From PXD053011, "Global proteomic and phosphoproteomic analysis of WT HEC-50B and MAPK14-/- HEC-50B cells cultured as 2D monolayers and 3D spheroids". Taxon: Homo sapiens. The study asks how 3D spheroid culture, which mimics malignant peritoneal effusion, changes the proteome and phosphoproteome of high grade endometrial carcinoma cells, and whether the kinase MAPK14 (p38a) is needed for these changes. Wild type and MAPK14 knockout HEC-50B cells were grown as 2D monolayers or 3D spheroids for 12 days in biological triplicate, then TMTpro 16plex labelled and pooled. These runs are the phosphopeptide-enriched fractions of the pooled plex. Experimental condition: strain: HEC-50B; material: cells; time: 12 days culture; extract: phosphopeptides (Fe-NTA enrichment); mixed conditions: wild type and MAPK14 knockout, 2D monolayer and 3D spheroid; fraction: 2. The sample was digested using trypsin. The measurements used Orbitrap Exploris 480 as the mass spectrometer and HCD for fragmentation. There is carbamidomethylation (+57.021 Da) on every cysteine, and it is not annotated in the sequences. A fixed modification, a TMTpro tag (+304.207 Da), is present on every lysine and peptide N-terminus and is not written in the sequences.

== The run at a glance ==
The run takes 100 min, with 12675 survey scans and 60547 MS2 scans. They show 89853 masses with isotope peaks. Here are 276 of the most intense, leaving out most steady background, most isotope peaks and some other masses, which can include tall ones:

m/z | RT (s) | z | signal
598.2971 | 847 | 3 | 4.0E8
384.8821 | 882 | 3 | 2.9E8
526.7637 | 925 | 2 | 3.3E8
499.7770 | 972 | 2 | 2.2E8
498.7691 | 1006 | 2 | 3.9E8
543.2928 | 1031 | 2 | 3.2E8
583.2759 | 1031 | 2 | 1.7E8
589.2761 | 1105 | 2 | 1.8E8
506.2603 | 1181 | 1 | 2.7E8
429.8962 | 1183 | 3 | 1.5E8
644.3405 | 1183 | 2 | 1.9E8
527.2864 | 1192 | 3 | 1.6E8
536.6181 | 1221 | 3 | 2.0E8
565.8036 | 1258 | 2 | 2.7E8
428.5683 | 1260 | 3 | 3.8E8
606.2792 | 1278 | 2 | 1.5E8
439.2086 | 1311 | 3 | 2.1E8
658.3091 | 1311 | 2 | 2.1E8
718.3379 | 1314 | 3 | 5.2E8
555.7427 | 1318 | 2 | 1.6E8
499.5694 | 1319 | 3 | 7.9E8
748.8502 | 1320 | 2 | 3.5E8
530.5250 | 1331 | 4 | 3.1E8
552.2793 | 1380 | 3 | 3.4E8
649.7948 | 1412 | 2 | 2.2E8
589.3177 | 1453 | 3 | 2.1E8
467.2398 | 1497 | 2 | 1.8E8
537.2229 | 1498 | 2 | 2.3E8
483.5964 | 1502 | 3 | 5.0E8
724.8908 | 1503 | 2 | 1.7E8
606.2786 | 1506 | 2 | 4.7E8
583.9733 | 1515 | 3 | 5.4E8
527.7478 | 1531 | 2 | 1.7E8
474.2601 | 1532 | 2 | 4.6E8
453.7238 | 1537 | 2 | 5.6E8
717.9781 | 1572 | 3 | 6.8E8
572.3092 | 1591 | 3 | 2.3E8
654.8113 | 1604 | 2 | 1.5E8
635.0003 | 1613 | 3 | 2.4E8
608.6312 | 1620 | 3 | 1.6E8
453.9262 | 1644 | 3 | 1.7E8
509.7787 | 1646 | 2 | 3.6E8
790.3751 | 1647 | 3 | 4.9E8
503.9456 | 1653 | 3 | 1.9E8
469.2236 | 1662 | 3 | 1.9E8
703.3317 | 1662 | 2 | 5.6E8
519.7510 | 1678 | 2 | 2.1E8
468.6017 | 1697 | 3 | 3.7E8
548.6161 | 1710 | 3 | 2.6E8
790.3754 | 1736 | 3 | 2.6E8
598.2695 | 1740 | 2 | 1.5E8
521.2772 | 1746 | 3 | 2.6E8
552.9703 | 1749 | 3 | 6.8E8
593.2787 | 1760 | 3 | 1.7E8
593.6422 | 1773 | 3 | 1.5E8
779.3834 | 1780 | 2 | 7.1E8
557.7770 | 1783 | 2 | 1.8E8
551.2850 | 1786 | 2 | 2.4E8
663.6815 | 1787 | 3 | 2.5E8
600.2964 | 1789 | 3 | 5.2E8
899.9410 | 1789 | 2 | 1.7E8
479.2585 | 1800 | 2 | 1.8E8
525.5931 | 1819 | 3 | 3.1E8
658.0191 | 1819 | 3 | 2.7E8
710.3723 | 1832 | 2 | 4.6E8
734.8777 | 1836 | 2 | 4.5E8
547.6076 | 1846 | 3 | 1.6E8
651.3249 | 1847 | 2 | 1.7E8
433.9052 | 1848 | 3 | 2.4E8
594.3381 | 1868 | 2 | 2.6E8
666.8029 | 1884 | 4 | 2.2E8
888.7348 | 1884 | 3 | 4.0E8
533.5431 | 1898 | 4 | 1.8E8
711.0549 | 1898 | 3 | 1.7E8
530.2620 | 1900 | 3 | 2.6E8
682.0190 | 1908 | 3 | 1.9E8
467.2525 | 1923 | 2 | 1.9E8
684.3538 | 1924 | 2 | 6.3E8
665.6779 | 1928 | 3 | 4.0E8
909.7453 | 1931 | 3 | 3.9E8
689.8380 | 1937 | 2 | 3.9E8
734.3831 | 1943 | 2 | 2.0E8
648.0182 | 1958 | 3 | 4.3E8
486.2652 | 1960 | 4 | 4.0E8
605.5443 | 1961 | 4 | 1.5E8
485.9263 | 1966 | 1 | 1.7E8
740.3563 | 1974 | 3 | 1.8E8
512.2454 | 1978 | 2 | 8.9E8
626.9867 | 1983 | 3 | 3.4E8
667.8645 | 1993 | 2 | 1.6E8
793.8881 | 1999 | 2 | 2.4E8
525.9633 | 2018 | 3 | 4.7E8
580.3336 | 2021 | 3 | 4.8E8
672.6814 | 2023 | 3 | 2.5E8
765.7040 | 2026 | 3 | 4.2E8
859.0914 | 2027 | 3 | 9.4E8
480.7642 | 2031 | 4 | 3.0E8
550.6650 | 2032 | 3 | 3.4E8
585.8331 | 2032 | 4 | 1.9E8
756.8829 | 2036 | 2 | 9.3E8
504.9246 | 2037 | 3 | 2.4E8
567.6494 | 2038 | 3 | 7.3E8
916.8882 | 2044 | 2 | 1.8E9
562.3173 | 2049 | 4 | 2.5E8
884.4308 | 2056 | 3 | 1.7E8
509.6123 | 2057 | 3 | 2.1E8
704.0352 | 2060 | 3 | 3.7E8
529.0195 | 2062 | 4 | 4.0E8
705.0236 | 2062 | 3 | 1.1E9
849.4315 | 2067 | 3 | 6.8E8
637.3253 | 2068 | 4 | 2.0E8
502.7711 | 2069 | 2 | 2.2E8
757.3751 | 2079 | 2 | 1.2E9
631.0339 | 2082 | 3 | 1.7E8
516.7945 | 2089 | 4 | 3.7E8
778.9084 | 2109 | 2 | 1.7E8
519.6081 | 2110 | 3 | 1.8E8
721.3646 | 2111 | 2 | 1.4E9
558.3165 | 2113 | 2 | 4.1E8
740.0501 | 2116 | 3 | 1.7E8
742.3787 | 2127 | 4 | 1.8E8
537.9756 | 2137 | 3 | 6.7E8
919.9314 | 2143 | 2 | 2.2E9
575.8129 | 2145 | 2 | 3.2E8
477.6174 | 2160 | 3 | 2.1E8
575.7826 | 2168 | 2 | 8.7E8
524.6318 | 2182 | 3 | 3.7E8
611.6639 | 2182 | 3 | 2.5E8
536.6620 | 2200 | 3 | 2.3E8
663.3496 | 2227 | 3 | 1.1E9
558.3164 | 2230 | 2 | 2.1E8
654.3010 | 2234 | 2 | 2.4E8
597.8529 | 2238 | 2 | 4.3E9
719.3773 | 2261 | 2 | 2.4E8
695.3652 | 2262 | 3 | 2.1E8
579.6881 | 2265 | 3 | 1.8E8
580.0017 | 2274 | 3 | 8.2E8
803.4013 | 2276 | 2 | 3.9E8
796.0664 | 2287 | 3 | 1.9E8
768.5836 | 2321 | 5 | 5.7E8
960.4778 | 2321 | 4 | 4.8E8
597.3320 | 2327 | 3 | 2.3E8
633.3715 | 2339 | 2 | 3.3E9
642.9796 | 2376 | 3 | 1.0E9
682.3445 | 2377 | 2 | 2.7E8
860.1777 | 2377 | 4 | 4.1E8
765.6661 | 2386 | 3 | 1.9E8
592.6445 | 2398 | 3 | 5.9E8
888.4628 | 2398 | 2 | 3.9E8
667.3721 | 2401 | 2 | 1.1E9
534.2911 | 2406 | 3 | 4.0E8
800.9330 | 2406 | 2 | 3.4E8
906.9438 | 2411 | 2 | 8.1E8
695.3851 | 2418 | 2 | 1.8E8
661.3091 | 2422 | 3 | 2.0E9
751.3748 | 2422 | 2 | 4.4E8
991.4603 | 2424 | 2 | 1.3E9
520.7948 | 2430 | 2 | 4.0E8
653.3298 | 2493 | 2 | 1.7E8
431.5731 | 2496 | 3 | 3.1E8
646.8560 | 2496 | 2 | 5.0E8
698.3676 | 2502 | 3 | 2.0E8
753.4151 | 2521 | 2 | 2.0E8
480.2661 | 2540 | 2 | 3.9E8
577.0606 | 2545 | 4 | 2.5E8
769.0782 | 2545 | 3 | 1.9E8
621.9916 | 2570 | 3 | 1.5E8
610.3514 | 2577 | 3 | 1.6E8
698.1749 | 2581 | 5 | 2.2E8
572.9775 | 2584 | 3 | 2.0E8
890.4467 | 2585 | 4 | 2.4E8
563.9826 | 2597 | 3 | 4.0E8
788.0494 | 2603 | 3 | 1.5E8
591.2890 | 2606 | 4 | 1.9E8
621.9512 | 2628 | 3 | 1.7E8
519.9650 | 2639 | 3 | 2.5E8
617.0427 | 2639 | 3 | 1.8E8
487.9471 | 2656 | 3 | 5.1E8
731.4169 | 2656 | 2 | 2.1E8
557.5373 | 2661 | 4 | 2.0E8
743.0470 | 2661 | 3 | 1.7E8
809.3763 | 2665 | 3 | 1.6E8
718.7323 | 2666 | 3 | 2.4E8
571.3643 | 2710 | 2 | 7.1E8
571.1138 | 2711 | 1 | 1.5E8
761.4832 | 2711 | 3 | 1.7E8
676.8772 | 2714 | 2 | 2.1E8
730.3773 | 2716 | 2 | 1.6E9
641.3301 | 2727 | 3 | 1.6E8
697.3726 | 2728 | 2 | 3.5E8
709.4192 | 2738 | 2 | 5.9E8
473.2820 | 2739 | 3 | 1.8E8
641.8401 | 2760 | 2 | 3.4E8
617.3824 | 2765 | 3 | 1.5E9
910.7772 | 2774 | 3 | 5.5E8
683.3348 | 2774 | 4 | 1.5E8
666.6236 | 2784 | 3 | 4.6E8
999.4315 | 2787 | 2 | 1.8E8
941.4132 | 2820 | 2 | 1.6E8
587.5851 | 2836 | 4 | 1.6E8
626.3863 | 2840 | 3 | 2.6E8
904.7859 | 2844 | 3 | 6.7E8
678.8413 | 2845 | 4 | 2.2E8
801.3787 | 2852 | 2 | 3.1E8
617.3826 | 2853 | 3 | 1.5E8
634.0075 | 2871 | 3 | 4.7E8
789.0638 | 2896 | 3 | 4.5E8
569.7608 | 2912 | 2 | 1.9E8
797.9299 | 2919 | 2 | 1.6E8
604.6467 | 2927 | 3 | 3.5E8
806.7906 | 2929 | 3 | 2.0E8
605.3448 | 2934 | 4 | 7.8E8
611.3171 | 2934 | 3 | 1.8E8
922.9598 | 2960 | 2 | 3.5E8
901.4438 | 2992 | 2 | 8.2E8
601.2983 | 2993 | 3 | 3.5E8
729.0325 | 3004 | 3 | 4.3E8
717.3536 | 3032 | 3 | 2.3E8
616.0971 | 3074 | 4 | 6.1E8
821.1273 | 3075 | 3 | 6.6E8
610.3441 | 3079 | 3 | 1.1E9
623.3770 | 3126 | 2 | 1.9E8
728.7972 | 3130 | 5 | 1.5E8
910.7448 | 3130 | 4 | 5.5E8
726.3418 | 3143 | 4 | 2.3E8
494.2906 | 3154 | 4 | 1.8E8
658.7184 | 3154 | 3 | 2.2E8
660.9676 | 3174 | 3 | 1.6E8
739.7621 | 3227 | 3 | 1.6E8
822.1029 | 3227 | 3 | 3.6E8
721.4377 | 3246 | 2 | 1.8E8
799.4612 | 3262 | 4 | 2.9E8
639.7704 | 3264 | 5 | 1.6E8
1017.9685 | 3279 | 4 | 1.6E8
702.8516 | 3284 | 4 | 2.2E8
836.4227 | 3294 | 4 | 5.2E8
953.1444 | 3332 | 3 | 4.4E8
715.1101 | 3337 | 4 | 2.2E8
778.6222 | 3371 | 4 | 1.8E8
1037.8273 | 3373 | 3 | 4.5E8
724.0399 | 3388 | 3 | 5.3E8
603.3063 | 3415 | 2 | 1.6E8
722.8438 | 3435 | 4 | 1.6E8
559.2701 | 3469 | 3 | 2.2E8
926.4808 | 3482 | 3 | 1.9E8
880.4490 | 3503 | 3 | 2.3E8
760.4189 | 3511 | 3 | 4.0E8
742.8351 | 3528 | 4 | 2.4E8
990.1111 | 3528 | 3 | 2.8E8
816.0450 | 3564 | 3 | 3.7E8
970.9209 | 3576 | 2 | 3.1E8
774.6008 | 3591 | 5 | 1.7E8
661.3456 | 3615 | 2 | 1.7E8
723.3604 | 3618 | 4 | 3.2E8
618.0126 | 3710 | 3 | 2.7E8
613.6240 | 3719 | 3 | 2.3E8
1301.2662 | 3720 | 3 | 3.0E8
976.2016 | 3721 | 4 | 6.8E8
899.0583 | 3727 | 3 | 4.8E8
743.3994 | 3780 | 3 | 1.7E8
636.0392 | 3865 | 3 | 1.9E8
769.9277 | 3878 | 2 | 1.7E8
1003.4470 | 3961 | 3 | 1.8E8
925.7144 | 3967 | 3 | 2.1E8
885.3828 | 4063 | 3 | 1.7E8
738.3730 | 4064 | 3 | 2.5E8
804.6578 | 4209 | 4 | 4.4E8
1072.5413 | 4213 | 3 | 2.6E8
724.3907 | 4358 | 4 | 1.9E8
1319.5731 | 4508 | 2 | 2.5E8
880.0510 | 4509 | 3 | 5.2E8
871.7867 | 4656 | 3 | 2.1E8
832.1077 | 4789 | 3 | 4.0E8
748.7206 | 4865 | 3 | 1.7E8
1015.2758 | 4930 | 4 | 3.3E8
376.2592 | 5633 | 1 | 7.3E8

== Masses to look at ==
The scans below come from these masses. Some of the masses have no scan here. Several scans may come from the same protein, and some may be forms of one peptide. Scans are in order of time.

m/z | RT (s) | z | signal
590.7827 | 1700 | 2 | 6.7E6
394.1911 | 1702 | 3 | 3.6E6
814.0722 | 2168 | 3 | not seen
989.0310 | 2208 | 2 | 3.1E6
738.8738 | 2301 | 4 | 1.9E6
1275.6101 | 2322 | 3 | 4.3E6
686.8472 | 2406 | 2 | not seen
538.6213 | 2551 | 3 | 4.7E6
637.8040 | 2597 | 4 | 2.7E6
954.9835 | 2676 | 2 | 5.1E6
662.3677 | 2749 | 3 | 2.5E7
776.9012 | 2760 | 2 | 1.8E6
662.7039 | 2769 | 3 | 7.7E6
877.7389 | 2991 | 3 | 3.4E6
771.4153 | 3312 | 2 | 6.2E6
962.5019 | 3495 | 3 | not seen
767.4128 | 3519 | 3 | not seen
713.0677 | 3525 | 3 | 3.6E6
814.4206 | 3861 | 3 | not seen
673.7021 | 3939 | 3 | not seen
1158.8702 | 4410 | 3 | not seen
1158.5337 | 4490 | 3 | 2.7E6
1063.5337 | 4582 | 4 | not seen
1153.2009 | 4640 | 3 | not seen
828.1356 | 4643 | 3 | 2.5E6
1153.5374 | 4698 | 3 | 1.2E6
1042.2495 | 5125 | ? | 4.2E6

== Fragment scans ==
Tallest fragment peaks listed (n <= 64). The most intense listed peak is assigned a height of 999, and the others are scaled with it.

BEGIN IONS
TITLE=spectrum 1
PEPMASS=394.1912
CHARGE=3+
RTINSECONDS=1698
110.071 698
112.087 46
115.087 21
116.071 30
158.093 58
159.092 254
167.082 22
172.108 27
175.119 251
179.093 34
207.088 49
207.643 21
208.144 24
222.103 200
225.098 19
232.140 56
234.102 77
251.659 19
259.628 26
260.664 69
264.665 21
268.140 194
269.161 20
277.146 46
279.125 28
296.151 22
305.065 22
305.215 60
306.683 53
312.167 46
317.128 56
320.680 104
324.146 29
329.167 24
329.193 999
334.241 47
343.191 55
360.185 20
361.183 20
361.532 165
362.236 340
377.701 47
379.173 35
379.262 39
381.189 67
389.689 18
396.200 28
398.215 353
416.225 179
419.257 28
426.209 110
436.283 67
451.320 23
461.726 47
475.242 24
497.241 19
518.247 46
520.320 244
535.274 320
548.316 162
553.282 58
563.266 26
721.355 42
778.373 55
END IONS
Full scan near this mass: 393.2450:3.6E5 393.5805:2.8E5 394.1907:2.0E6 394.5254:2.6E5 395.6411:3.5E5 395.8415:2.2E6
Candidates:
  GWHS[+79.9663]PGR - very strong
Matched peaks:
m/z 110.071: imm H
m/z 112.087: imm R-NH3
m/z 158.093: y1-NH3
m/z 159.092: imm W
m/z 175.119: y1
m/z 232.140: y2
m/z 268.140: y5-H3PO4^2
m/z 296.151: internal WH-CO
m/z 305.065: internal HS[+79.9663]
m/z 305.215: intact tag
m/z 312.167: y3-NH3
m/z 317.128: y5^2
m/z 324.146: internal WH
m/z 329.193: y3
m/z 334.241: a1
m/z 343.191: b3^2
m/z 361.183: y6-H3PO4^2
m/z 361.532: parent-H3PO4^3
m/z 362.236: b1
m/z 377.701: b4-H3PO4^2
m/z 398.215: y4-H3PO4
m/z 520.320: a2
m/z 535.274: y5-H3PO4
m/z 548.316: b2
m/z 721.355: y6-H3PO4

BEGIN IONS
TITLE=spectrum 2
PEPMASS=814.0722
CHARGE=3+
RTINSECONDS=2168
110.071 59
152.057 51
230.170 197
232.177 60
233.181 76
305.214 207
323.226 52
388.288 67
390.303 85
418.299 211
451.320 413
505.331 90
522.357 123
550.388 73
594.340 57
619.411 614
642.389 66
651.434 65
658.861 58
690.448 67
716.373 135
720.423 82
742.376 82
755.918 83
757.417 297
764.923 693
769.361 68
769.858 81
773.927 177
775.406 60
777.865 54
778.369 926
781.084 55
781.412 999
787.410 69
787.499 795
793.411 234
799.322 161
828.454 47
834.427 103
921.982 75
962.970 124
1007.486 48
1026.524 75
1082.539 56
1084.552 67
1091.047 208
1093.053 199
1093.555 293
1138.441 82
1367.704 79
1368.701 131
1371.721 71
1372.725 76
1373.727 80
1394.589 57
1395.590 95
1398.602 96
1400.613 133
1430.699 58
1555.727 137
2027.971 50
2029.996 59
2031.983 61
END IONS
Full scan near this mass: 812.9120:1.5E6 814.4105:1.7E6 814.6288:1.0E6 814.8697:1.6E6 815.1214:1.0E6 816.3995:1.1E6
Candidates:
  LSHDAES[+79.9663]EREDPAPAK - very strong
Matched peaks:
m/z 110.071: imm H
m/z 305.214: intact tag
m/z 390.303: a1
m/z 418.299: b1
m/z 451.320: y1
m/z 505.331: b2
m/z 522.357: y2
m/z 594.340: y8^2
m/z 619.411: y3
m/z 642.389: b3
m/z 658.861: y9^2
m/z 690.448: y4
m/z 757.417: b4
m/z 778.369: b11-H3PO4^2
m/z 781.412: parent-H3PO4^3
m/z 787.499: y5
m/z 793.411: y12-H3PO4^2
m/z 828.454: b5
m/z 962.970: y15-H3PO4^2
m/z 1026.524: b7-H3PO4
m/z 1555.727: b11-H3PO4

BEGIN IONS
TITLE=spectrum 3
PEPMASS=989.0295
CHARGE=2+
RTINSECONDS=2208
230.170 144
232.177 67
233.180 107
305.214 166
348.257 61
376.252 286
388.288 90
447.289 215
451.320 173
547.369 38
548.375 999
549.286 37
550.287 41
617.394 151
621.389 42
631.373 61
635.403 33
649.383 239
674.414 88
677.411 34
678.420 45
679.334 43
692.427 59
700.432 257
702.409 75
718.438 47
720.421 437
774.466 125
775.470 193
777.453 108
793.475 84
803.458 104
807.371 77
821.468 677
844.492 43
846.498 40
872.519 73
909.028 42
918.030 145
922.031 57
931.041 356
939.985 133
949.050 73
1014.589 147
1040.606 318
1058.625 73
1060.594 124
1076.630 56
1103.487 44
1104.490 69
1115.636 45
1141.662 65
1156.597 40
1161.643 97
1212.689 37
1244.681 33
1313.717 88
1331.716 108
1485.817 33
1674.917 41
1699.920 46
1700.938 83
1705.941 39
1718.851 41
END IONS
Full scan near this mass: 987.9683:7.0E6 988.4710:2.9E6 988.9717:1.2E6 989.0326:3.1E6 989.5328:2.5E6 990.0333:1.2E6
Candidates:
  AATTATPAATTS[+79.9663]PK - moderate
  AATTATPAATT[+79.9663]SPK - very weak
Matched peaks under the best match:
m/z 305.214: intact tag
m/z 348.257: a1
m/z 376.252: b1
m/z 447.289: b2
m/z 451.320: y1
m/z 548.375: y2
m/z 617.394: y3-H3PO4
m/z 621.389: a4
m/z 631.373: b4-H2O
m/z 649.383: b4
m/z 692.427: a5
m/z 702.409: b5-H2O
m/z 718.438: y4-H3PO4
m/z 720.421: b5
m/z 793.475: a6
m/z 803.458: b6-H2O
m/z 821.468: b6
m/z 1058.625: y8-H3PO4
m/z 1060.594: b9
m/z 1156.597: y8
m/z 1161.643: b10
m/z 1244.681: b11-H2O
m/z 1331.716: b12-H3PO4

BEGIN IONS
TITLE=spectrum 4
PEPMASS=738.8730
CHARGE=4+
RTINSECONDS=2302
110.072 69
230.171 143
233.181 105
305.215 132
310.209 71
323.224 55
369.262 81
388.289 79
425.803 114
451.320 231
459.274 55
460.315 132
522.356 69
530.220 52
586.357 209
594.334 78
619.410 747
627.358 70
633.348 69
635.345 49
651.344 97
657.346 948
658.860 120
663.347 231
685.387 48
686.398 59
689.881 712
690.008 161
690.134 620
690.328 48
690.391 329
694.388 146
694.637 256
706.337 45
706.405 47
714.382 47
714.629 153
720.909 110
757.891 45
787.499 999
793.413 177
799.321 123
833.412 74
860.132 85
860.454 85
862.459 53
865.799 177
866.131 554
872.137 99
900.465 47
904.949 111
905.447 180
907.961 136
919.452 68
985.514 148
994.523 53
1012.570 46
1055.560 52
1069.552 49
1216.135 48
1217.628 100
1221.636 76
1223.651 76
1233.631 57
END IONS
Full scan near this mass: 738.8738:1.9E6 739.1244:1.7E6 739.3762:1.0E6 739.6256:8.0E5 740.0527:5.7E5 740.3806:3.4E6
Compared with scan 2, this peptide measures about 512.27 Da heavier. The peaks in common include that scan's y1, y2, y3, y5, y8^2 and y9^2.
Candidates:
  KLS[+79.9663]HDAES[+79.9663]EREDPAPAK - very strong
Matched peaks:
m/z 110.072: imm H
m/z 305.215: intact tag
m/z 310.209: y3^2
m/z 369.262: b1^2
m/z 425.803: b2^2
m/z 451.320: y1
m/z 460.315: b3-H3PO4^2
m/z 522.356: y2
m/z 530.220: internal ERED
m/z 586.357: b5-H3PO4^2
m/z 594.334: y8^2
m/z 619.410: y3
m/z 635.345: b5^2
m/z 658.860: y9^2
m/z 686.398: b7-H3PO4^2
m/z 714.382: parent-H3PO4^4
m/z 714.629: parent-H3PO4^4 13C
m/z 757.891: y11-H3PO4^2
m/z 787.499: y5
m/z 793.413: y12-H3PO4^2
m/z 919.452: y14-H3PO4^2

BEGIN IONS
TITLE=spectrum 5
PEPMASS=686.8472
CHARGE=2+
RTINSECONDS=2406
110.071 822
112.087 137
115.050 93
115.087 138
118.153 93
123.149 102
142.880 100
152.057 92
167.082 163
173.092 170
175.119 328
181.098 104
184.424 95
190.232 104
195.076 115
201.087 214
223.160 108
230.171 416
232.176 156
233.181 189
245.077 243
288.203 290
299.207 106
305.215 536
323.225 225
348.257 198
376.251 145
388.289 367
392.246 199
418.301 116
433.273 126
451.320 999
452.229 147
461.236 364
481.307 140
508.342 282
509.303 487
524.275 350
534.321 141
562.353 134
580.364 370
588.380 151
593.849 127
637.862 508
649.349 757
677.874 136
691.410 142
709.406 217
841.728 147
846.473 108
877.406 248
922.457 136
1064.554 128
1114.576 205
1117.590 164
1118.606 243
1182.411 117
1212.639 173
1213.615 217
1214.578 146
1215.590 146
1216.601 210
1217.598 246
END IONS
Candidates: no peptide assigned

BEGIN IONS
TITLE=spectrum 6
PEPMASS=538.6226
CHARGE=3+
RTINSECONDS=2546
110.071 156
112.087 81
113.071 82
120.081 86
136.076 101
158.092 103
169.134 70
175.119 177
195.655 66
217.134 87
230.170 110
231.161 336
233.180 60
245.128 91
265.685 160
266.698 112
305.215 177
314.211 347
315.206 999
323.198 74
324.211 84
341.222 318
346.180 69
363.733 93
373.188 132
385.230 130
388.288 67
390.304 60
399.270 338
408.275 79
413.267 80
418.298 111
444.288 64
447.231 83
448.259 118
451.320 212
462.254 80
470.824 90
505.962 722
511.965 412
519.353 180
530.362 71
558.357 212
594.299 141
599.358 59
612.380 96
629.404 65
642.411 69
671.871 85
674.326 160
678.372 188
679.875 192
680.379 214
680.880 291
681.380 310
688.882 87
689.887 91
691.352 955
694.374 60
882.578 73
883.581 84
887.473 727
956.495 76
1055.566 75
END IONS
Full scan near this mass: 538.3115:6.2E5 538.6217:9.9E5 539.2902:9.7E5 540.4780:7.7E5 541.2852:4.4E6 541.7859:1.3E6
Candidates:
  RVS[+79.9663]PVPFQSGR - very strong
Matched peaks:
m/z 112.087: imm R-NH3
m/z 120.081: imm F
m/z 158.092: y1-NH3
m/z 175.119: y1
m/z 217.134: internal PF-CO
m/z 231.161: b1^2
m/z 245.128: internal PF
m/z 305.215: intact tag
m/z 315.206: b3-H3PO4^2
m/z 346.180: y6^2
m/z 363.733: b4-H3PO4^2
m/z 373.188: internal PFQ
m/z 413.267: b5-H3PO4^2
m/z 447.231: y4
m/z 462.254: b5^2
m/z 505.962: parent-H3PO4^3
m/z 594.299: y5
m/z 599.358: b8-H3PO4^2
m/z 629.404: b3-H3PO4
m/z 674.326: y6-NH3
m/z 691.352: y6
m/z 887.473: y8
m/z 956.495: y9-H3PO4
m/z 1055.566: y10-H3PO4

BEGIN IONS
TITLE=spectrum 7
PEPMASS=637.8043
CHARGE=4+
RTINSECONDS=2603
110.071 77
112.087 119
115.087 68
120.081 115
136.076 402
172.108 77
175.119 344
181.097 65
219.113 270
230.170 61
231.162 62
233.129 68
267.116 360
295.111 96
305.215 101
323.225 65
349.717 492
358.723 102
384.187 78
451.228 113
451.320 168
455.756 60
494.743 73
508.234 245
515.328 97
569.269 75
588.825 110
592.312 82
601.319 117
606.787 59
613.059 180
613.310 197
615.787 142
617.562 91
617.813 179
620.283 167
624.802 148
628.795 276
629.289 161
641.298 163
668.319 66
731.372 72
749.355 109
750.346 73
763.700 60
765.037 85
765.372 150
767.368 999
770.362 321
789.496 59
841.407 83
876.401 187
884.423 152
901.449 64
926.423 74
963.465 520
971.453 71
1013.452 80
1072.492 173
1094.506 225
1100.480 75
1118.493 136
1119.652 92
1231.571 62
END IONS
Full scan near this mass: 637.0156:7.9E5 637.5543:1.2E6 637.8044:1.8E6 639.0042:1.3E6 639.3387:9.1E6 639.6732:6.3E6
Candidates:
  RAPS[+79.9663]PDGFSPYSPEETNRR picked at isotope +1 - strong
Matched peaks:
m/z 112.087: imm R-NH3
m/z 120.081: imm F
m/z 136.076: imm Y
m/z 175.119: y1
m/z 231.162: b1^2
m/z 305.215: intact tag
m/z 349.717: b4-H3PO4^2
m/z 451.228: y7^2
m/z 455.756: b6-H3PO4^2
m/z 494.743: y8^2
m/z 515.328: b2-NH3
m/z 601.319: b9-H3PO4^2
m/z 606.787: b8^2
m/z 613.059: parent-H3PO4^4
m/z 613.310: parent-H3PO4^4 13C
m/z 624.802: y10^2
m/z 641.298: b9-H2O^2
m/z 668.319: y11^2
m/z 731.372: b11-H3PO4^2
m/z 770.362: y13^2
m/z 876.401: y15^2
m/z 884.423: y7-NH3
m/z 901.449: y7
m/z 971.453: y8-NH3
m/z 1100.480: b17-NH3^2
m/z 1231.571: y10-NH3

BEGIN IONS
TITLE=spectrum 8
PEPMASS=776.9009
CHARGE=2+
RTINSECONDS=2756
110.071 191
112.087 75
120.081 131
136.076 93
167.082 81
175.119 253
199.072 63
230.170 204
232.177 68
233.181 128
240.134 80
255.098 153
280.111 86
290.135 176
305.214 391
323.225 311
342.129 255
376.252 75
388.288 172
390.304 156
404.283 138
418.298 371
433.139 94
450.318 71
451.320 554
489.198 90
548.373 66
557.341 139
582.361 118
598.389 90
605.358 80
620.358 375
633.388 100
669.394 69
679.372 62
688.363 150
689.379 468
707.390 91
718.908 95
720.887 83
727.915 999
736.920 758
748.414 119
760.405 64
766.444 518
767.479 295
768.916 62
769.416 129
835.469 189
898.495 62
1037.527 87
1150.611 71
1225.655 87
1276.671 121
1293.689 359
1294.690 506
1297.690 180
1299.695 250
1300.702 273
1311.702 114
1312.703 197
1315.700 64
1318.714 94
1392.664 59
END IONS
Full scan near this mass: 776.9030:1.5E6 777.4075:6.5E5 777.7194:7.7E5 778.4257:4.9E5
Candidates:
  LSDS[+79.9663]PSMK - very strong
Matched peaks:
m/z 305.214: intact tag
m/z 390.304: a1
m/z 418.298: b1
m/z 451.320: y1
m/z 582.361: y2
m/z 620.358: b3
m/z 669.394: y3
m/z 689.379: b4-H3PO4
m/z 727.915: parent-H3PO4^2
m/z 766.444: y4
m/z 835.469: y5-H3PO4
m/z 1037.527: y7-H3PO4

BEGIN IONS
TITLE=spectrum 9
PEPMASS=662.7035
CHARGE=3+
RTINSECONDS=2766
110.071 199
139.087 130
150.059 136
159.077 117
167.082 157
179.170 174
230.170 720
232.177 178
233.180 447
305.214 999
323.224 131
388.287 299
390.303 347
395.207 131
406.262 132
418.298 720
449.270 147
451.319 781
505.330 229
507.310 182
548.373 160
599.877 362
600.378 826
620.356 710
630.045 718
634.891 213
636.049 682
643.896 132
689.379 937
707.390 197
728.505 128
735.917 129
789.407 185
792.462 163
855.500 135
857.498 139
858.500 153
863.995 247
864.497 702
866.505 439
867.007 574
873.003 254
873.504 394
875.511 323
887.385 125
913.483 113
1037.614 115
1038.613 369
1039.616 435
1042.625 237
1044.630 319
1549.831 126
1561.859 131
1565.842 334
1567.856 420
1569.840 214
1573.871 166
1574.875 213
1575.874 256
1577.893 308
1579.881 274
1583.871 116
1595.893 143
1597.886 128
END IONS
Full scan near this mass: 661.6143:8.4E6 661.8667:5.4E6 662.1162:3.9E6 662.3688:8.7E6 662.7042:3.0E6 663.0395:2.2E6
Candidates:
  LSDS[+79.9663]PSMKK picked at isotope +1 - weak
  LSDSPS[+79.9663]MKK picked at isotope +1 - very weak
Matched peaks under the best match:
m/z 305.214: intact tag
m/z 390.303: a1
m/z 418.298: b1
m/z 451.319: y1
m/z 505.330: b2
m/z 599.877: y5^2
m/z 600.378: y5^2 13C
m/z 620.356: b3
m/z 689.379: b4-H3PO4

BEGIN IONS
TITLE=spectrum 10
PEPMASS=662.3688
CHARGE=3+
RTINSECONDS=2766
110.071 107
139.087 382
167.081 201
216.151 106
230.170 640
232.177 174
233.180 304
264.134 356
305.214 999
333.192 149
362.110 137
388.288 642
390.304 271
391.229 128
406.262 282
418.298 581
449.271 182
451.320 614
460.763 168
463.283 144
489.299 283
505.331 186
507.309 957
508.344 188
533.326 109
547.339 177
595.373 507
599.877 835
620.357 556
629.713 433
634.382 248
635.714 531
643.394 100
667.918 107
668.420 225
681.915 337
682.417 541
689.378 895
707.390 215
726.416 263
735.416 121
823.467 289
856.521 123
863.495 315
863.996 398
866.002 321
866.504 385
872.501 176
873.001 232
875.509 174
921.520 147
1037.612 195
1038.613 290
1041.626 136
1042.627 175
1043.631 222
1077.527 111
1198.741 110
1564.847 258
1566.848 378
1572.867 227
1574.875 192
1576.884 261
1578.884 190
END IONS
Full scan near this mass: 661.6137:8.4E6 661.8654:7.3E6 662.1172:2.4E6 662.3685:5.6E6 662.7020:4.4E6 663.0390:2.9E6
Relative to scan 8, this peptide measures about 432.30 Da heavier. The peaks in common include scan 8's b1, b3 and y1. Moved by the same mass: that scan's y4 to 1198.741 (y5 here).
Candidates:
  LSDS[+79.9663]PSMKK - very strong
Matched peaks:
m/z 305.214: intact tag
m/z 390.304: a1
m/z 418.298: b1
m/z 451.320: y1
m/z 505.331: b2
m/z 599.877: y5^2
m/z 620.357: b3
m/z 629.713: parent-H3PO4^3
m/z 634.382: y6-H3PO4^2
m/z 689.378: b4-H3PO4
m/z 735.416: y8-H3PO4^2
m/z 1198.741: y5

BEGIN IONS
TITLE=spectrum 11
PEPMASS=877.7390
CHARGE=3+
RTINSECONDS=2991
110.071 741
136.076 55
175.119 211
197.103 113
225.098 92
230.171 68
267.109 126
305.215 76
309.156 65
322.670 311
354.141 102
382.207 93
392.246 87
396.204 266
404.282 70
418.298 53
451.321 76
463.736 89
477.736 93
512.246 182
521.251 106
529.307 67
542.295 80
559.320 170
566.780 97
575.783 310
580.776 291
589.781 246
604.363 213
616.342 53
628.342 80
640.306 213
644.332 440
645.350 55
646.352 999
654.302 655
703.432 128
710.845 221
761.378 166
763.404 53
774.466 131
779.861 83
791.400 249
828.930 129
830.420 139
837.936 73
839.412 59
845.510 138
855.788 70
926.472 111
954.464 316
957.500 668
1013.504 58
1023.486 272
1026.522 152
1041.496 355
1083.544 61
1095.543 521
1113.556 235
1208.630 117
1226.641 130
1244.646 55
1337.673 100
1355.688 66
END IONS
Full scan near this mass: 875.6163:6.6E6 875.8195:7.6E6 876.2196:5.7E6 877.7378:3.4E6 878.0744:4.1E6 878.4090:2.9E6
Candidates:
  SHDFYSHELSS[+79.9663]PVDSPSSLR - very strong
Matched peaks:
m/z 110.071: imm H
m/z 136.076: imm Y
m/z 175.119: y1
m/z 197.103: internal SH-CO
m/z 225.098: internal SH
m/z 267.109: internal HE
m/z 305.215: intact tag
m/z 322.670: b3^2
m/z 354.141: internal SHE
m/z 392.246: b1
m/z 396.204: b4^2
m/z 477.736: b5^2
m/z 512.246: b6-H2O^2
m/z 521.251: b6^2
m/z 529.307: b2
m/z 542.295: y5-NH3
m/z 559.320: y5
m/z 580.776: b7-H2O^2
m/z 589.781: b7^2
m/z 616.342: a3
m/z 628.342: y6-H2O
m/z 644.332: b3
m/z 646.352: y6
m/z 654.302: b8^2
m/z 710.845: b9^2
m/z 761.378: y7
m/z 763.404: a4
m/z 791.400: b4
m/z 926.472: a5
m/z 954.464: b5
m/z 957.500: y9
m/z 1013.504: a6
m/z 1023.486: b6-H2O
m/z 1026.522: y10-H3PO4
m/z 1041.496: b6
m/z 1113.556: y11-H3PO4
m/z 1226.641: y12-H3PO4
m/z 1355.688: y13-H3PO4

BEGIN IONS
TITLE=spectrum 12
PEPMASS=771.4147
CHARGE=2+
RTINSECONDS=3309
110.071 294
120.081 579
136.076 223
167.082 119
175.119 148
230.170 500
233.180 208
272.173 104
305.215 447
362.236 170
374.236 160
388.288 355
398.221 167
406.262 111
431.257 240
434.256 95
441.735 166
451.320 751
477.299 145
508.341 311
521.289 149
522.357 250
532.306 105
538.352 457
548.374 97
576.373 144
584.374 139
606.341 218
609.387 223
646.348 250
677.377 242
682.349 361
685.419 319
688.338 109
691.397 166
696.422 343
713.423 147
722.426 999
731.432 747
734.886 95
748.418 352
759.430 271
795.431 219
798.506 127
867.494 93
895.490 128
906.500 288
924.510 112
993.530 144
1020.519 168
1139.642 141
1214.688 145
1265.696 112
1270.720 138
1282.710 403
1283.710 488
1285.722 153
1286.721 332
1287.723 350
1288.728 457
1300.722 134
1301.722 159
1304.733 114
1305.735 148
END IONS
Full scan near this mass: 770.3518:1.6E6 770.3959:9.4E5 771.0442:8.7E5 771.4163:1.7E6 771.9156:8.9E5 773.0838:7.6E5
Candidates:
  GS[+79.9663]TNLFSK - strong
  GST[+79.9663]NLFSK - very weak
Matched peaks under the best match:
m/z 120.081: imm F
m/z 305.215: intact tag
m/z 362.236: b1
m/z 431.257: b2-H3PO4
m/z 451.320: y1
m/z 532.306: b3-H3PO4
m/z 538.352: y2
m/z 646.348: b4-H3PO4
m/z 685.419: y3
m/z 722.426: parent-H3PO4^2
m/z 759.430: b5-H3PO4
m/z 798.506: y4
m/z 906.500: b6-H3PO4
m/z 993.530: b7-H3PO4

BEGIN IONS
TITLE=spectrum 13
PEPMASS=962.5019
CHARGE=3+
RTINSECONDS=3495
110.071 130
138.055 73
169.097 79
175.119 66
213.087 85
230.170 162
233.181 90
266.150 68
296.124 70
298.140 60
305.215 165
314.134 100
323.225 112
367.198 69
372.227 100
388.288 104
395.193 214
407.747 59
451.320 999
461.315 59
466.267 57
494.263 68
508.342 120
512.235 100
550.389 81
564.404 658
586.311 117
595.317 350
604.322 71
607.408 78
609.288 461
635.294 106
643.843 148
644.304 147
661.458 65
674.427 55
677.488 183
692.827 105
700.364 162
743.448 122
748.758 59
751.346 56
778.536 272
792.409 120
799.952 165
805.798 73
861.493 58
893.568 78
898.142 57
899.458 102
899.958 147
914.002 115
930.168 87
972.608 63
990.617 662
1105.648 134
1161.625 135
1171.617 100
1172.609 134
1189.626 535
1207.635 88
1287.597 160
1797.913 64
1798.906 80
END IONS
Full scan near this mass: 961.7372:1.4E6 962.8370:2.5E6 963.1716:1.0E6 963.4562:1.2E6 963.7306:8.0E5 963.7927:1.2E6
Candidates:
  RVNS[+79.9663]ASSSNPPAEVDPDTILK - very strong
Matched peaks:
m/z 169.097: internal PA
m/z 213.087: internal DP
m/z 266.150: internal PPA
m/z 296.124: internal PDT-H2O
m/z 298.140: internal PAE
m/z 305.215: intact tag
m/z 314.134: internal PDT
m/z 372.227: b4-H3PO4^2
m/z 395.193: internal PPAE
m/z 407.747: b5-H3PO4^2
m/z 451.320: y1
m/z 461.315: b1
m/z 494.263: internal PPAEV
m/z 512.235: internal PAEVD
m/z 564.404: y2
m/z 595.317: b9-H3PO4^2
m/z 609.288: internal PPAEVD
m/z 635.294: b9-H2O^2
m/z 643.843: b10-H3PO4^2
m/z 644.304: b9^2
m/z 674.427: b3
m/z 677.488: y3
m/z 692.827: b10^2
m/z 743.448: b4-H3PO4
m/z 778.536: y4
m/z 792.409: b13-H3PO4^2
m/z 799.952: y12^2
m/z 893.568: y5
m/z 899.458: b15-H3PO4^2
m/z 899.958: b15-H3PO4^2 13C
m/z 972.608: y6-H2O
m/z 990.617: y6
m/z 1105.648: y7
m/z 1189.626: b9-H3PO4
m/z 1287.597: b9
m/z 1797.913: b15-H3PO4
m/z 1798.906: b15-H3PO4 13C

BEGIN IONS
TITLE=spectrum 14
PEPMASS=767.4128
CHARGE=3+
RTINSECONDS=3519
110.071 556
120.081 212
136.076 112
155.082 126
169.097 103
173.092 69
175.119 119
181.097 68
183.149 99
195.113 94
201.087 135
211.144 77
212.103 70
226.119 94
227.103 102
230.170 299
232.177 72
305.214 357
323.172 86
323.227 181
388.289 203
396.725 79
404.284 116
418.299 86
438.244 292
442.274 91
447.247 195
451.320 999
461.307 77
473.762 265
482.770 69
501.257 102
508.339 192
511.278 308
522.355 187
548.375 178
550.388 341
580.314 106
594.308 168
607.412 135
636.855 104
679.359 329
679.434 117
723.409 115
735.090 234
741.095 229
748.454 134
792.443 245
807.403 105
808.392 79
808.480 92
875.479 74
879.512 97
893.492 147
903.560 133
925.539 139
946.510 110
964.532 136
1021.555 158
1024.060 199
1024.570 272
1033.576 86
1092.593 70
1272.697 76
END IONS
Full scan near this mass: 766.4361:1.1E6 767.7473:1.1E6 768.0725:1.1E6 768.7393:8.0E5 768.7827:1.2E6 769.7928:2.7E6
Candidates:
  SASELTAGAEAEAEEVK - very strong
Matched peaks:
m/z 305.214: intact tag
m/z 451.320: y1
m/z 550.388: y2
m/z 679.359: b4
m/z 679.434: y3
m/z 792.443: b5
m/z 808.480: y4
m/z 875.479: b6-H2O
m/z 879.512: y5
m/z 893.492: b6
m/z 946.510: b7-H2O
m/z 964.532: b7
m/z 1021.555: b8
m/z 1092.593: b9

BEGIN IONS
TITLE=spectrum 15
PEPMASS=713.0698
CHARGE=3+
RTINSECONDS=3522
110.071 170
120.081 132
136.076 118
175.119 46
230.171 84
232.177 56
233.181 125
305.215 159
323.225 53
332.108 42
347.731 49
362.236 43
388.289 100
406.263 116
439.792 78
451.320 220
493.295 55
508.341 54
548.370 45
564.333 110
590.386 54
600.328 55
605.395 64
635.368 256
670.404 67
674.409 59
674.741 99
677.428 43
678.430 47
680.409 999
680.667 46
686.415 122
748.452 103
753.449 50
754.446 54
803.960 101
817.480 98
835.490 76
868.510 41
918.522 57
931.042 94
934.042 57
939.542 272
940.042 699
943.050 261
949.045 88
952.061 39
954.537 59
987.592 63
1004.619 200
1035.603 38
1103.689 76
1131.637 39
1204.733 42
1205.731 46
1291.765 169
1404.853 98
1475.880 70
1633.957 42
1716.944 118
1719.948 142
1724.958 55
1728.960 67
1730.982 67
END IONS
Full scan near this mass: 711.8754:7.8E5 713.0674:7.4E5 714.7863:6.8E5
Candidates:
  TSAALSTVGS[+79.9663]AISRK - very strong
Matched peaks:
m/z 305.215: intact tag
m/z 347.731: y3^2
m/z 406.263: b1
m/z 439.792: y5^2
m/z 451.320: y1
m/z 493.295: b2
m/z 564.333: b3
m/z 635.368: b4
m/z 677.428: y3-NH3
m/z 680.409: parent-H3PO4^3
m/z 748.452: b5
m/z 817.480: b6-H2O
m/z 835.490: b6
m/z 918.522: b7-H2O
m/z 1004.619: y7-H3PO4
m/z 1035.603: b8
m/z 1103.689: y8-H3PO4
m/z 1204.733: y9-H3PO4
m/z 1205.731: y9-H3PO4 13C
m/z 1291.765: y10-H3PO4
m/z 1404.853: y11-H3PO4
m/z 1475.880: y12-H3PO4
m/z 1633.957: y14-H3PO4

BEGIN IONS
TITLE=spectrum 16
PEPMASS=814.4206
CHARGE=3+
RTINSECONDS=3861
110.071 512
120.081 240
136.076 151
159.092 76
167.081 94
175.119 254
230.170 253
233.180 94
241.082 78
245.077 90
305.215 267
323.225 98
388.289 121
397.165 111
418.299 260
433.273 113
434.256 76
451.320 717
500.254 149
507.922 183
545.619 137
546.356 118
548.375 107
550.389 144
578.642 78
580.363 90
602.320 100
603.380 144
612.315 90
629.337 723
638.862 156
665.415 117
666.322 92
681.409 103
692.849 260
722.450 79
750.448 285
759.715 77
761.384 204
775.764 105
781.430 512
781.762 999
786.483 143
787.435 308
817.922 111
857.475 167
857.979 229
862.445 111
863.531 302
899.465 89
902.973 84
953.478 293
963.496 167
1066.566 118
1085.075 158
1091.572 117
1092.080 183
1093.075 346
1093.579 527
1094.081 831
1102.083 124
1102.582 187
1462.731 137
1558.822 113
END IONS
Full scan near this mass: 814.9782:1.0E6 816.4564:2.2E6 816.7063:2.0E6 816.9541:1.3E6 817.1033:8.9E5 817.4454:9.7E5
Candidates:
  LQGFIPCRIPSAS[+79.9663]PQTQR picked at isotope +1 - strong
Matched peaks:
m/z 120.081: imm F
m/z 175.119: y1
m/z 305.215: intact tag
m/z 418.299: b1
m/z 546.356: b2
m/z 603.380: b3
m/z 612.315: y5-NH3
m/z 629.337: y5
m/z 638.862: b8^2
m/z 722.450: a4
m/z 750.448: b4
m/z 781.430: parent-H3PO4^3
m/z 781.762: parent-H3PO4^3 13C
m/z 857.475: b13-H3PO4^2
m/z 857.979: b13-H3PO4^2 13C
m/z 863.531: b5
m/z 953.478: y9-H3PO4
m/z 1066.566: y10-H3PO4

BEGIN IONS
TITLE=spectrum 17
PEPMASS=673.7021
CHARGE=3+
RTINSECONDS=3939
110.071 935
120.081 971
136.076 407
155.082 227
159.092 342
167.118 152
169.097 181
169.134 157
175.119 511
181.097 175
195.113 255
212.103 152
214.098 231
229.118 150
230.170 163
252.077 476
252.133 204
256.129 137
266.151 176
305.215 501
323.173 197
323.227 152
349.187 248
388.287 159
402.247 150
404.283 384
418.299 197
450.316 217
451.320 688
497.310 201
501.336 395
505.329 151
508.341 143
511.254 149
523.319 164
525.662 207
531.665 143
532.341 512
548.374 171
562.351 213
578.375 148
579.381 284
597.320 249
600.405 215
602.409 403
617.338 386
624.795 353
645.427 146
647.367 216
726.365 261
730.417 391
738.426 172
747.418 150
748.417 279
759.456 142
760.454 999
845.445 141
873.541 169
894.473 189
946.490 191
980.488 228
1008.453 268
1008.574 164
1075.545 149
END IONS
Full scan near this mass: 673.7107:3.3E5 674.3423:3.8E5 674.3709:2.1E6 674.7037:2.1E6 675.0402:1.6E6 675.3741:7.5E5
Candidates:
  VQLDLAETDLSQGVAR - strong
Matched peaks:
m/z 175.119: y1
m/z 305.215: intact tag
m/z 402.247: y4
m/z 404.283: b1
m/z 532.341: b2
m/z 617.338: y6
m/z 645.427: b3
m/z 730.417: y7
m/z 760.454: b4
m/z 845.445: y8
m/z 873.541: b5
m/z 946.490: y9
m/z 1075.545: y10

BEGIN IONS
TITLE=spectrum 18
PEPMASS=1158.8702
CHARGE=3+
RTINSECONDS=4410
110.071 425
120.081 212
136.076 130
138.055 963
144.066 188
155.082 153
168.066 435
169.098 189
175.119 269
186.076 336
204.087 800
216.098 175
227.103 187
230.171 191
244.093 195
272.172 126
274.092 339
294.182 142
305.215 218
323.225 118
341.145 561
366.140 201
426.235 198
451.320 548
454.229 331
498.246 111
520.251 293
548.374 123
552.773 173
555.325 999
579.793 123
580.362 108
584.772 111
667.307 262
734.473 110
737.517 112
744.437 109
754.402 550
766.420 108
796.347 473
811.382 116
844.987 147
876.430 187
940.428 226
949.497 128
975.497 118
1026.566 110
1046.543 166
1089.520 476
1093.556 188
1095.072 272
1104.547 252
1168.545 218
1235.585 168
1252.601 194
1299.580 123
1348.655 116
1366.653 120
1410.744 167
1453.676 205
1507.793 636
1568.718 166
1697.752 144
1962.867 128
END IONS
Candidates:
  M[+15.9949]TEEEVEMLVAGHEDSNGCINYEELVR picked at isotope +1 - strong
Matched peaks:
m/z 110.071: imm H
m/z 136.076: imm Y
m/z 175.119: y1
m/z 305.215: intact tag
m/z 811.382: b4
m/z 876.430: b5-CH4SO
m/z 940.428: b5
m/z 975.497: b6-CH4SO
m/z 1104.547: b7-CH4SO
m/z 1168.545: b7
m/z 1235.585: y10-NH3
m/z 1252.601: y10
m/z 1299.580: b8
m/z 1366.653: y11
m/z 1453.676: y12
m/z 1568.718: y13
m/z 1697.752: y14
m/z 1962.867: y17

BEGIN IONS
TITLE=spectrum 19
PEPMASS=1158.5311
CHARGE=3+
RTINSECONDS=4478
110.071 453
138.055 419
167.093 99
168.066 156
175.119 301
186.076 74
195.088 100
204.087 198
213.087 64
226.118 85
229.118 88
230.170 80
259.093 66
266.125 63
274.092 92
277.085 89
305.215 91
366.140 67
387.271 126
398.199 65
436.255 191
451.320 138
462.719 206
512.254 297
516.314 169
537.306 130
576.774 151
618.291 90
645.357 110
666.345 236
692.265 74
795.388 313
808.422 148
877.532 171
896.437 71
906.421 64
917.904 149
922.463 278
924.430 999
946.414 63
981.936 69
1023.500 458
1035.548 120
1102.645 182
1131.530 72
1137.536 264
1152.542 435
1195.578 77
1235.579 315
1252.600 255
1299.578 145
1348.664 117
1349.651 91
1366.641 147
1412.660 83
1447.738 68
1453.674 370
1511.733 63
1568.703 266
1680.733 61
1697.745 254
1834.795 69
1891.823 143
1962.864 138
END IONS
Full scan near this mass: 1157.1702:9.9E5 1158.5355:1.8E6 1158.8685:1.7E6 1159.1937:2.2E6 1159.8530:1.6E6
Candidates:
  MTEEEVEM[+15.9949]LVAGHEDSNGCINYEELVR - very strong
Matched peaks:
m/z 110.071: imm H
m/z 167.093: internal GH-CO
m/z 175.119: y1
m/z 195.088: internal GH
m/z 229.118: internal EV
m/z 259.093: internal EE
m/z 266.125: internal AGH
m/z 277.085: internal EM[+15.9949]
m/z 305.215: intact tag
m/z 387.271: y3
m/z 436.255: b1
m/z 516.314: y4
m/z 537.306: b2
m/z 618.291: y10-NH3^2
m/z 645.357: y5
m/z 666.345: b3
m/z 795.388: b4
m/z 808.422: y6
m/z 896.437: a5
m/z 906.421: b5-H2O
m/z 917.904: y15^2
m/z 922.463: y7
m/z 924.430: b5
m/z 946.414: y16^2
m/z 981.936: y17^2
m/z 1023.500: b6
m/z 1035.548: y8
m/z 1152.542: b7
m/z 1195.578: y9
m/z 1235.579: y10-NH3
m/z 1252.600: y10
m/z 1299.578: b8
m/z 1348.664: b9-CH4SO
m/z 1366.641: y11
m/z 1412.660: b9
m/z 1447.738: b10-CH4SO
m/z 1453.674: y12
m/z 1511.733: b10
m/z 1568.703: y13
m/z 1697.745: y14
m/z 1834.795: y15
m/z 1891.823: y16
m/z 1962.864: y17

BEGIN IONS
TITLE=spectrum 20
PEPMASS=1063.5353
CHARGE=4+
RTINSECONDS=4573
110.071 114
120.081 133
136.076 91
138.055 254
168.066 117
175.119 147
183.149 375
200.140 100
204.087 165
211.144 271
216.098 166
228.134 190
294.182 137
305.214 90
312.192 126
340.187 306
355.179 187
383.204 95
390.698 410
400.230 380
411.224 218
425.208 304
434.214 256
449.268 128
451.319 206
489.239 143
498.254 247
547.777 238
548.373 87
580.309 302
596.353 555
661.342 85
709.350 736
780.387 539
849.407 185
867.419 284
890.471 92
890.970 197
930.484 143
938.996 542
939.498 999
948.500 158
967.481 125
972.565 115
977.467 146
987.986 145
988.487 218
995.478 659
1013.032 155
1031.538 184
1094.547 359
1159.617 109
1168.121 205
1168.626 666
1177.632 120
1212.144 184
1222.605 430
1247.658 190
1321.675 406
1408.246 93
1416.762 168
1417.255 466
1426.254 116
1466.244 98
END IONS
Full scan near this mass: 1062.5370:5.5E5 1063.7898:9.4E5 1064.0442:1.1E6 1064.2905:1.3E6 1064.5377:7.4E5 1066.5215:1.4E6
Candidates:
  GSMEASQVQVPLEASPITFPPPCAPERPPIS[+79.9663]PVPGAR - strong
Matched peaks:
m/z 120.081: imm F
m/z 175.119: y1
m/z 183.149: internal PL-CO
m/z 200.140: internal QV-CO
m/z 211.144: internal PL
m/z 216.098: internal SQ
m/z 228.134: internal QV
m/z 294.182: internal PVP
m/z 305.214: intact tag
m/z 312.192: internal PIT
m/z 340.187: internal PLE
m/z 383.204: y4-NH3
m/z 400.230: y4
m/z 411.224: internal PLEA
m/z 449.268: b2
m/z 498.254: internal PLEAS
m/z 580.309: b3
m/z 596.353: y6
m/z 709.350: b4
m/z 780.387: b5
m/z 849.407: b6-H2O
m/z 867.419: b6
m/z 890.471: y17-H3PO4^2
m/z 938.996: y18-H3PO4^2
m/z 939.498: y18-H3PO4^2 13C
m/z 967.481: a7
m/z 972.565: y10-H3PO4
m/z 977.467: b7-H2O
m/z 987.986: y18^2
m/z 988.487: y18^2 13C
m/z 995.478: b7
m/z 1094.547: b8
m/z 1168.121: y22-H3PO4^2
m/z 1222.605: b9
m/z 1321.675: b10

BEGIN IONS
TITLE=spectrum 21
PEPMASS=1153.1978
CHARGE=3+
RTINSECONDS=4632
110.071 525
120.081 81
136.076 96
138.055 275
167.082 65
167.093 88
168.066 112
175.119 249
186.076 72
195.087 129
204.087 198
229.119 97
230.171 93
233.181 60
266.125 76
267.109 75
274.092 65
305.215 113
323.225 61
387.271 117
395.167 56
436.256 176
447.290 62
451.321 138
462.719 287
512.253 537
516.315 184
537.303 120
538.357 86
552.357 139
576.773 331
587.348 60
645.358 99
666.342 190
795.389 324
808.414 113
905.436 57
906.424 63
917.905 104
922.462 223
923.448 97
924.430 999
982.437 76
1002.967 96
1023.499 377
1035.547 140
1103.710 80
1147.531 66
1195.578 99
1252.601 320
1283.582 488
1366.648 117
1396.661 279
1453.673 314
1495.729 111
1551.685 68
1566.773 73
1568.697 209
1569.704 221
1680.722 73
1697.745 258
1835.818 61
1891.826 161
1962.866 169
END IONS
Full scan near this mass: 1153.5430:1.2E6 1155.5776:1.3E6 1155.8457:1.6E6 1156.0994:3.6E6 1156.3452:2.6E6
Relative to scan 19, the neutral mass is about 16.00 Da lighter. Shared peaks include that scan's y10, y11, y12, y13, y14, y15^2, y16 and y17. Shifted by that mass: that scan's b8 to 1283.582, b9 to 1396.661, b10 to 1495.729.
Candidates:
  MTEEEVEMLVAGHEDSNGCINYEELVR - very strong
Matched peaks:
m/z 110.071: imm H
m/z 136.076: imm Y
m/z 167.093: internal GH-CO
m/z 175.119: y1
m/z 195.087: internal GH
m/z 229.119: internal EV
m/z 266.125: internal AGH
m/z 267.109: internal HE
m/z 305.215: intact tag
m/z 387.271: y3
m/z 395.167: internal AGHE
m/z 436.256: b1
m/z 516.315: y4
m/z 537.303: b2
m/z 645.358: y5
m/z 666.342: b3
m/z 795.389: b4
m/z 808.414: y6
m/z 905.436: y7-NH3
m/z 906.424: b5-H2O
m/z 917.905: y15^2
m/z 922.462: y7
m/z 924.430: b5
m/z 1002.967: b15^2
m/z 1023.499: b6
m/z 1035.547: y8
m/z 1147.531: parent-NH3^3
m/z 1195.578: y9
m/z 1252.601: y10
m/z 1283.582: b8
m/z 1366.648: y11
m/z 1396.661: b9
m/z 1453.673: y12
m/z 1495.729: b10
m/z 1551.685: y13-NH3
m/z 1566.773: b11
m/z 1568.697: y13
m/z 1569.704: y13 13C
m/z 1680.722: y14-NH3
m/z 1697.745: y14
m/z 1891.826: y16
m/z 1962.866: y17

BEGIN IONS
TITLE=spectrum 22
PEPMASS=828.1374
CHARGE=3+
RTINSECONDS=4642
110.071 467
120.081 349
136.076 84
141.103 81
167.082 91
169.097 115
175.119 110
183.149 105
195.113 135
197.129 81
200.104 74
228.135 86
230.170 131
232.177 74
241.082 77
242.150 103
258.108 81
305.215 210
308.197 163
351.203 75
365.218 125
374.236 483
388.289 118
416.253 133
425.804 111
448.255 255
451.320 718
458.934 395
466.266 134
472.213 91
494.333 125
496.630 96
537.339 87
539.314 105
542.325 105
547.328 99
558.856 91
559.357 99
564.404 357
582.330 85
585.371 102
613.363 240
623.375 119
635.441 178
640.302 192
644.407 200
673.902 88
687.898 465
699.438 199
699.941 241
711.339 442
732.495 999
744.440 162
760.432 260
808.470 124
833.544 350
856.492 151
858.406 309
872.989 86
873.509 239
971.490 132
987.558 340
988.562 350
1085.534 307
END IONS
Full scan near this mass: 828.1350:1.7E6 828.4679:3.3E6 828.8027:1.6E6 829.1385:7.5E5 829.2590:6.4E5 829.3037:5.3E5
Candidates:
  S[+79.9663]PAAFINPPIGTVTPALK - very strong
Matched peaks:
m/z 120.081: imm F
m/z 141.103: internal PA-CO
m/z 169.097: internal PA
m/z 195.113: internal PP
m/z 228.135: internal IN
m/z 305.215: intact tag
m/z 308.197: internal PPI
m/z 365.218: internal PPIG
m/z 451.320: y1
m/z 466.266: internal PPIGT
m/z 472.213: b1
m/z 542.325: b3-H3PO4
m/z 564.404: y2
m/z 613.363: b4-H3PO4
m/z 635.441: y3
m/z 640.302: b3
m/z 699.438: y11^2
m/z 699.941: y11^2 13C
m/z 711.339: b4
m/z 732.495: y4
m/z 760.432: b5-H3PO4
m/z 833.544: y5
m/z 858.406: b5
m/z 873.509: b6-H3PO4
m/z 971.490: b6
m/z 987.558: b7-H3PO4
m/z 988.562: b7-H3PO4 13C
m/z 1085.534: b7

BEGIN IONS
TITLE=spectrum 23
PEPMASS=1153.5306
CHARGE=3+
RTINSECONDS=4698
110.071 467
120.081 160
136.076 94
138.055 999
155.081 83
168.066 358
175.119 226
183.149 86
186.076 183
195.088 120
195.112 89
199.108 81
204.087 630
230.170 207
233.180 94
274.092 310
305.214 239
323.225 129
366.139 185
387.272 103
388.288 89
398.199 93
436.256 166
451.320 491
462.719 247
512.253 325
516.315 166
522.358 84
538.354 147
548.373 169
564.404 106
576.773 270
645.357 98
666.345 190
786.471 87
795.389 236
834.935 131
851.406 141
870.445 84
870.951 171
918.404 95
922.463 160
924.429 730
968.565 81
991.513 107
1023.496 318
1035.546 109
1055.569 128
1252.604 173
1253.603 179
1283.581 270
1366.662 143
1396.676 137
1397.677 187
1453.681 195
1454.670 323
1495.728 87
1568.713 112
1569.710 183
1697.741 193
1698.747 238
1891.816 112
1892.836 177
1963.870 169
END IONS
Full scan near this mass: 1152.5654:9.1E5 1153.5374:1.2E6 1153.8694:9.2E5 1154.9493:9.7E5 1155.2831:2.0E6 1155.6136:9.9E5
Candidates:
  MTEEEVEMLVAGHEDSN[+0.9840]GCINYEELVR - weak
  MTEEEVEMLVAGHEDSNGCINYEELVR picked at isotope +1 - very weak
Matched peaks under the best match:
m/z 110.071: imm H
m/z 136.076: imm Y
m/z 175.119: y1
m/z 305.214: intact tag
m/z 387.272: y3
m/z 436.256: b1
m/z 516.315: y4
m/z 645.357: y5
m/z 666.345: b3
m/z 795.389: b4
m/z 918.404: y15^2
m/z 922.463: y7
m/z 924.429: b5
m/z 1023.496: b6
m/z 1035.546: y8
m/z 1252.604: y10
m/z 1253.603: y10 13C
m/z 1283.581: b8
m/z 1396.676: b9
m/z 1397.677: b9 13C
m/z 1454.670: y12
m/z 1495.728: b10
m/z 1569.710: y13
m/z 1698.747: y14
m/z 1892.836: y16
m/z 1963.870: y17

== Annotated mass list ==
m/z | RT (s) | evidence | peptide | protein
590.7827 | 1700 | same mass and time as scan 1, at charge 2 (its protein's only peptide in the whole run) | GWHS[+79.9663]PGR | CATSPERZ (rests on one peptide)
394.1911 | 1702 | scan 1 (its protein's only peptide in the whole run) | GWHS[+79.9663]PGR | CATSPERZ (rests on one peptide)
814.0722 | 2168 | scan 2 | LSHDAES[+79.9663]EREDPAPAK | RREB1
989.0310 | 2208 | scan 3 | AATTATPAATTS[+79.9663]PK (site uncertain) | RREB1
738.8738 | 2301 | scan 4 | KLS[+79.9663]HDAES[+79.9663]EREDPAPAK | RREB1
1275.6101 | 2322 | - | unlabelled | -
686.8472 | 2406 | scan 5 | unlabelled | -
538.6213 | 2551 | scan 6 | RVS[+79.9663]PVPFQSGR | MAP3K1
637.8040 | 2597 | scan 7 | RAPS[+79.9663]PDGFSPYSPEETNRR picked at isotope +1 | MAP3K1
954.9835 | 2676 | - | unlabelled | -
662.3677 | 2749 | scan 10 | LSDS[+79.9663]PSMKK | POLDIP3
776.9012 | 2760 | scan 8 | LSDS[+79.9663]PSMK | POLDIP3
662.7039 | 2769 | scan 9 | LSDS[+79.9663]PSMKK picked at isotope +1 (uncertain) | POLDIP3, if the peptide is right
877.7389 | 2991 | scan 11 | SHDFYSHELSS[+79.9663]PVDSPSSLR | MAP3K1
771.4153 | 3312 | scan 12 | GS[+79.9663]TNLFSK (site uncertain) | MARK3
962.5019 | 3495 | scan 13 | RVNS[+79.9663]ASSSNPPAEVDPDTILK | POLDIP3
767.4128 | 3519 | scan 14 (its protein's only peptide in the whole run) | SASELTAGAEAEAEEVK | TSPYL1 (rests on one peptide)
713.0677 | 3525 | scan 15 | TSAALSTVGS[+79.9663]AISRK | TPD52L2
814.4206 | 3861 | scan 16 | LQGFIPCRIPSAS[+79.9663]PQTQR picked at isotope +1 | MAP3K1
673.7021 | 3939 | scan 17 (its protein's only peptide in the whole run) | VQLDLAETDLSQGVAR | ESYT1 (rests on one peptide)
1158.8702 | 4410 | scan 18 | M[+15.9949]TEEEVEMLVAGHEDSNGCINYEELVR picked at isotope +1 | MYL6
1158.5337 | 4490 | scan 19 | MTEEEVEM[+15.9949]LVAGHEDSNGCINYEELVR | MYL6
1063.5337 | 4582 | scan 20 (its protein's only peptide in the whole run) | GSMEASQVQVPLEASPITFPPPCAPERPPIS[+79.9663]PVPGAR | PML (or a close relative) (rests on one peptide)
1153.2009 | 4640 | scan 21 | MTEEEVEMLVAGHEDSNGCINYEELVR | MYL6
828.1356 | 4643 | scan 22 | S[+79.9663]PAAFINPPIGTVTPALK | POLDIP3
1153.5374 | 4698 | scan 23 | MTEEEVEMLVAGHEDSN[+0.9840]GCINYEELVR (only a guess) | MYL6, if the peptide is right
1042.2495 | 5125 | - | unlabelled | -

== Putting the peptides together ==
- Scans 2, 3 and 4: 3 peptides of Ras-responsive element-binding protein 1 (RREB1, Q92766). These scans cover residues 173-189 and 1111-1124 of its 1687 residues.
- Scans 6, 7, 11 and 16: 4 peptides of Mitogen-activated protein kinase kinase kinase 1 (MAP3K1, Q13233). These scans cover residues 273-283, 289-307, 497-516 and 1006-1023 of its 1512 residues.
- Scans 8, 10, 13 and 22: 4 peptides of Polymerase delta-interacting protein 3 (POLDIP3, Q9BY77). These scans cover residues 127-144, 365-373 and 380-400 of its 421 residues. Scan 9 may belong here too.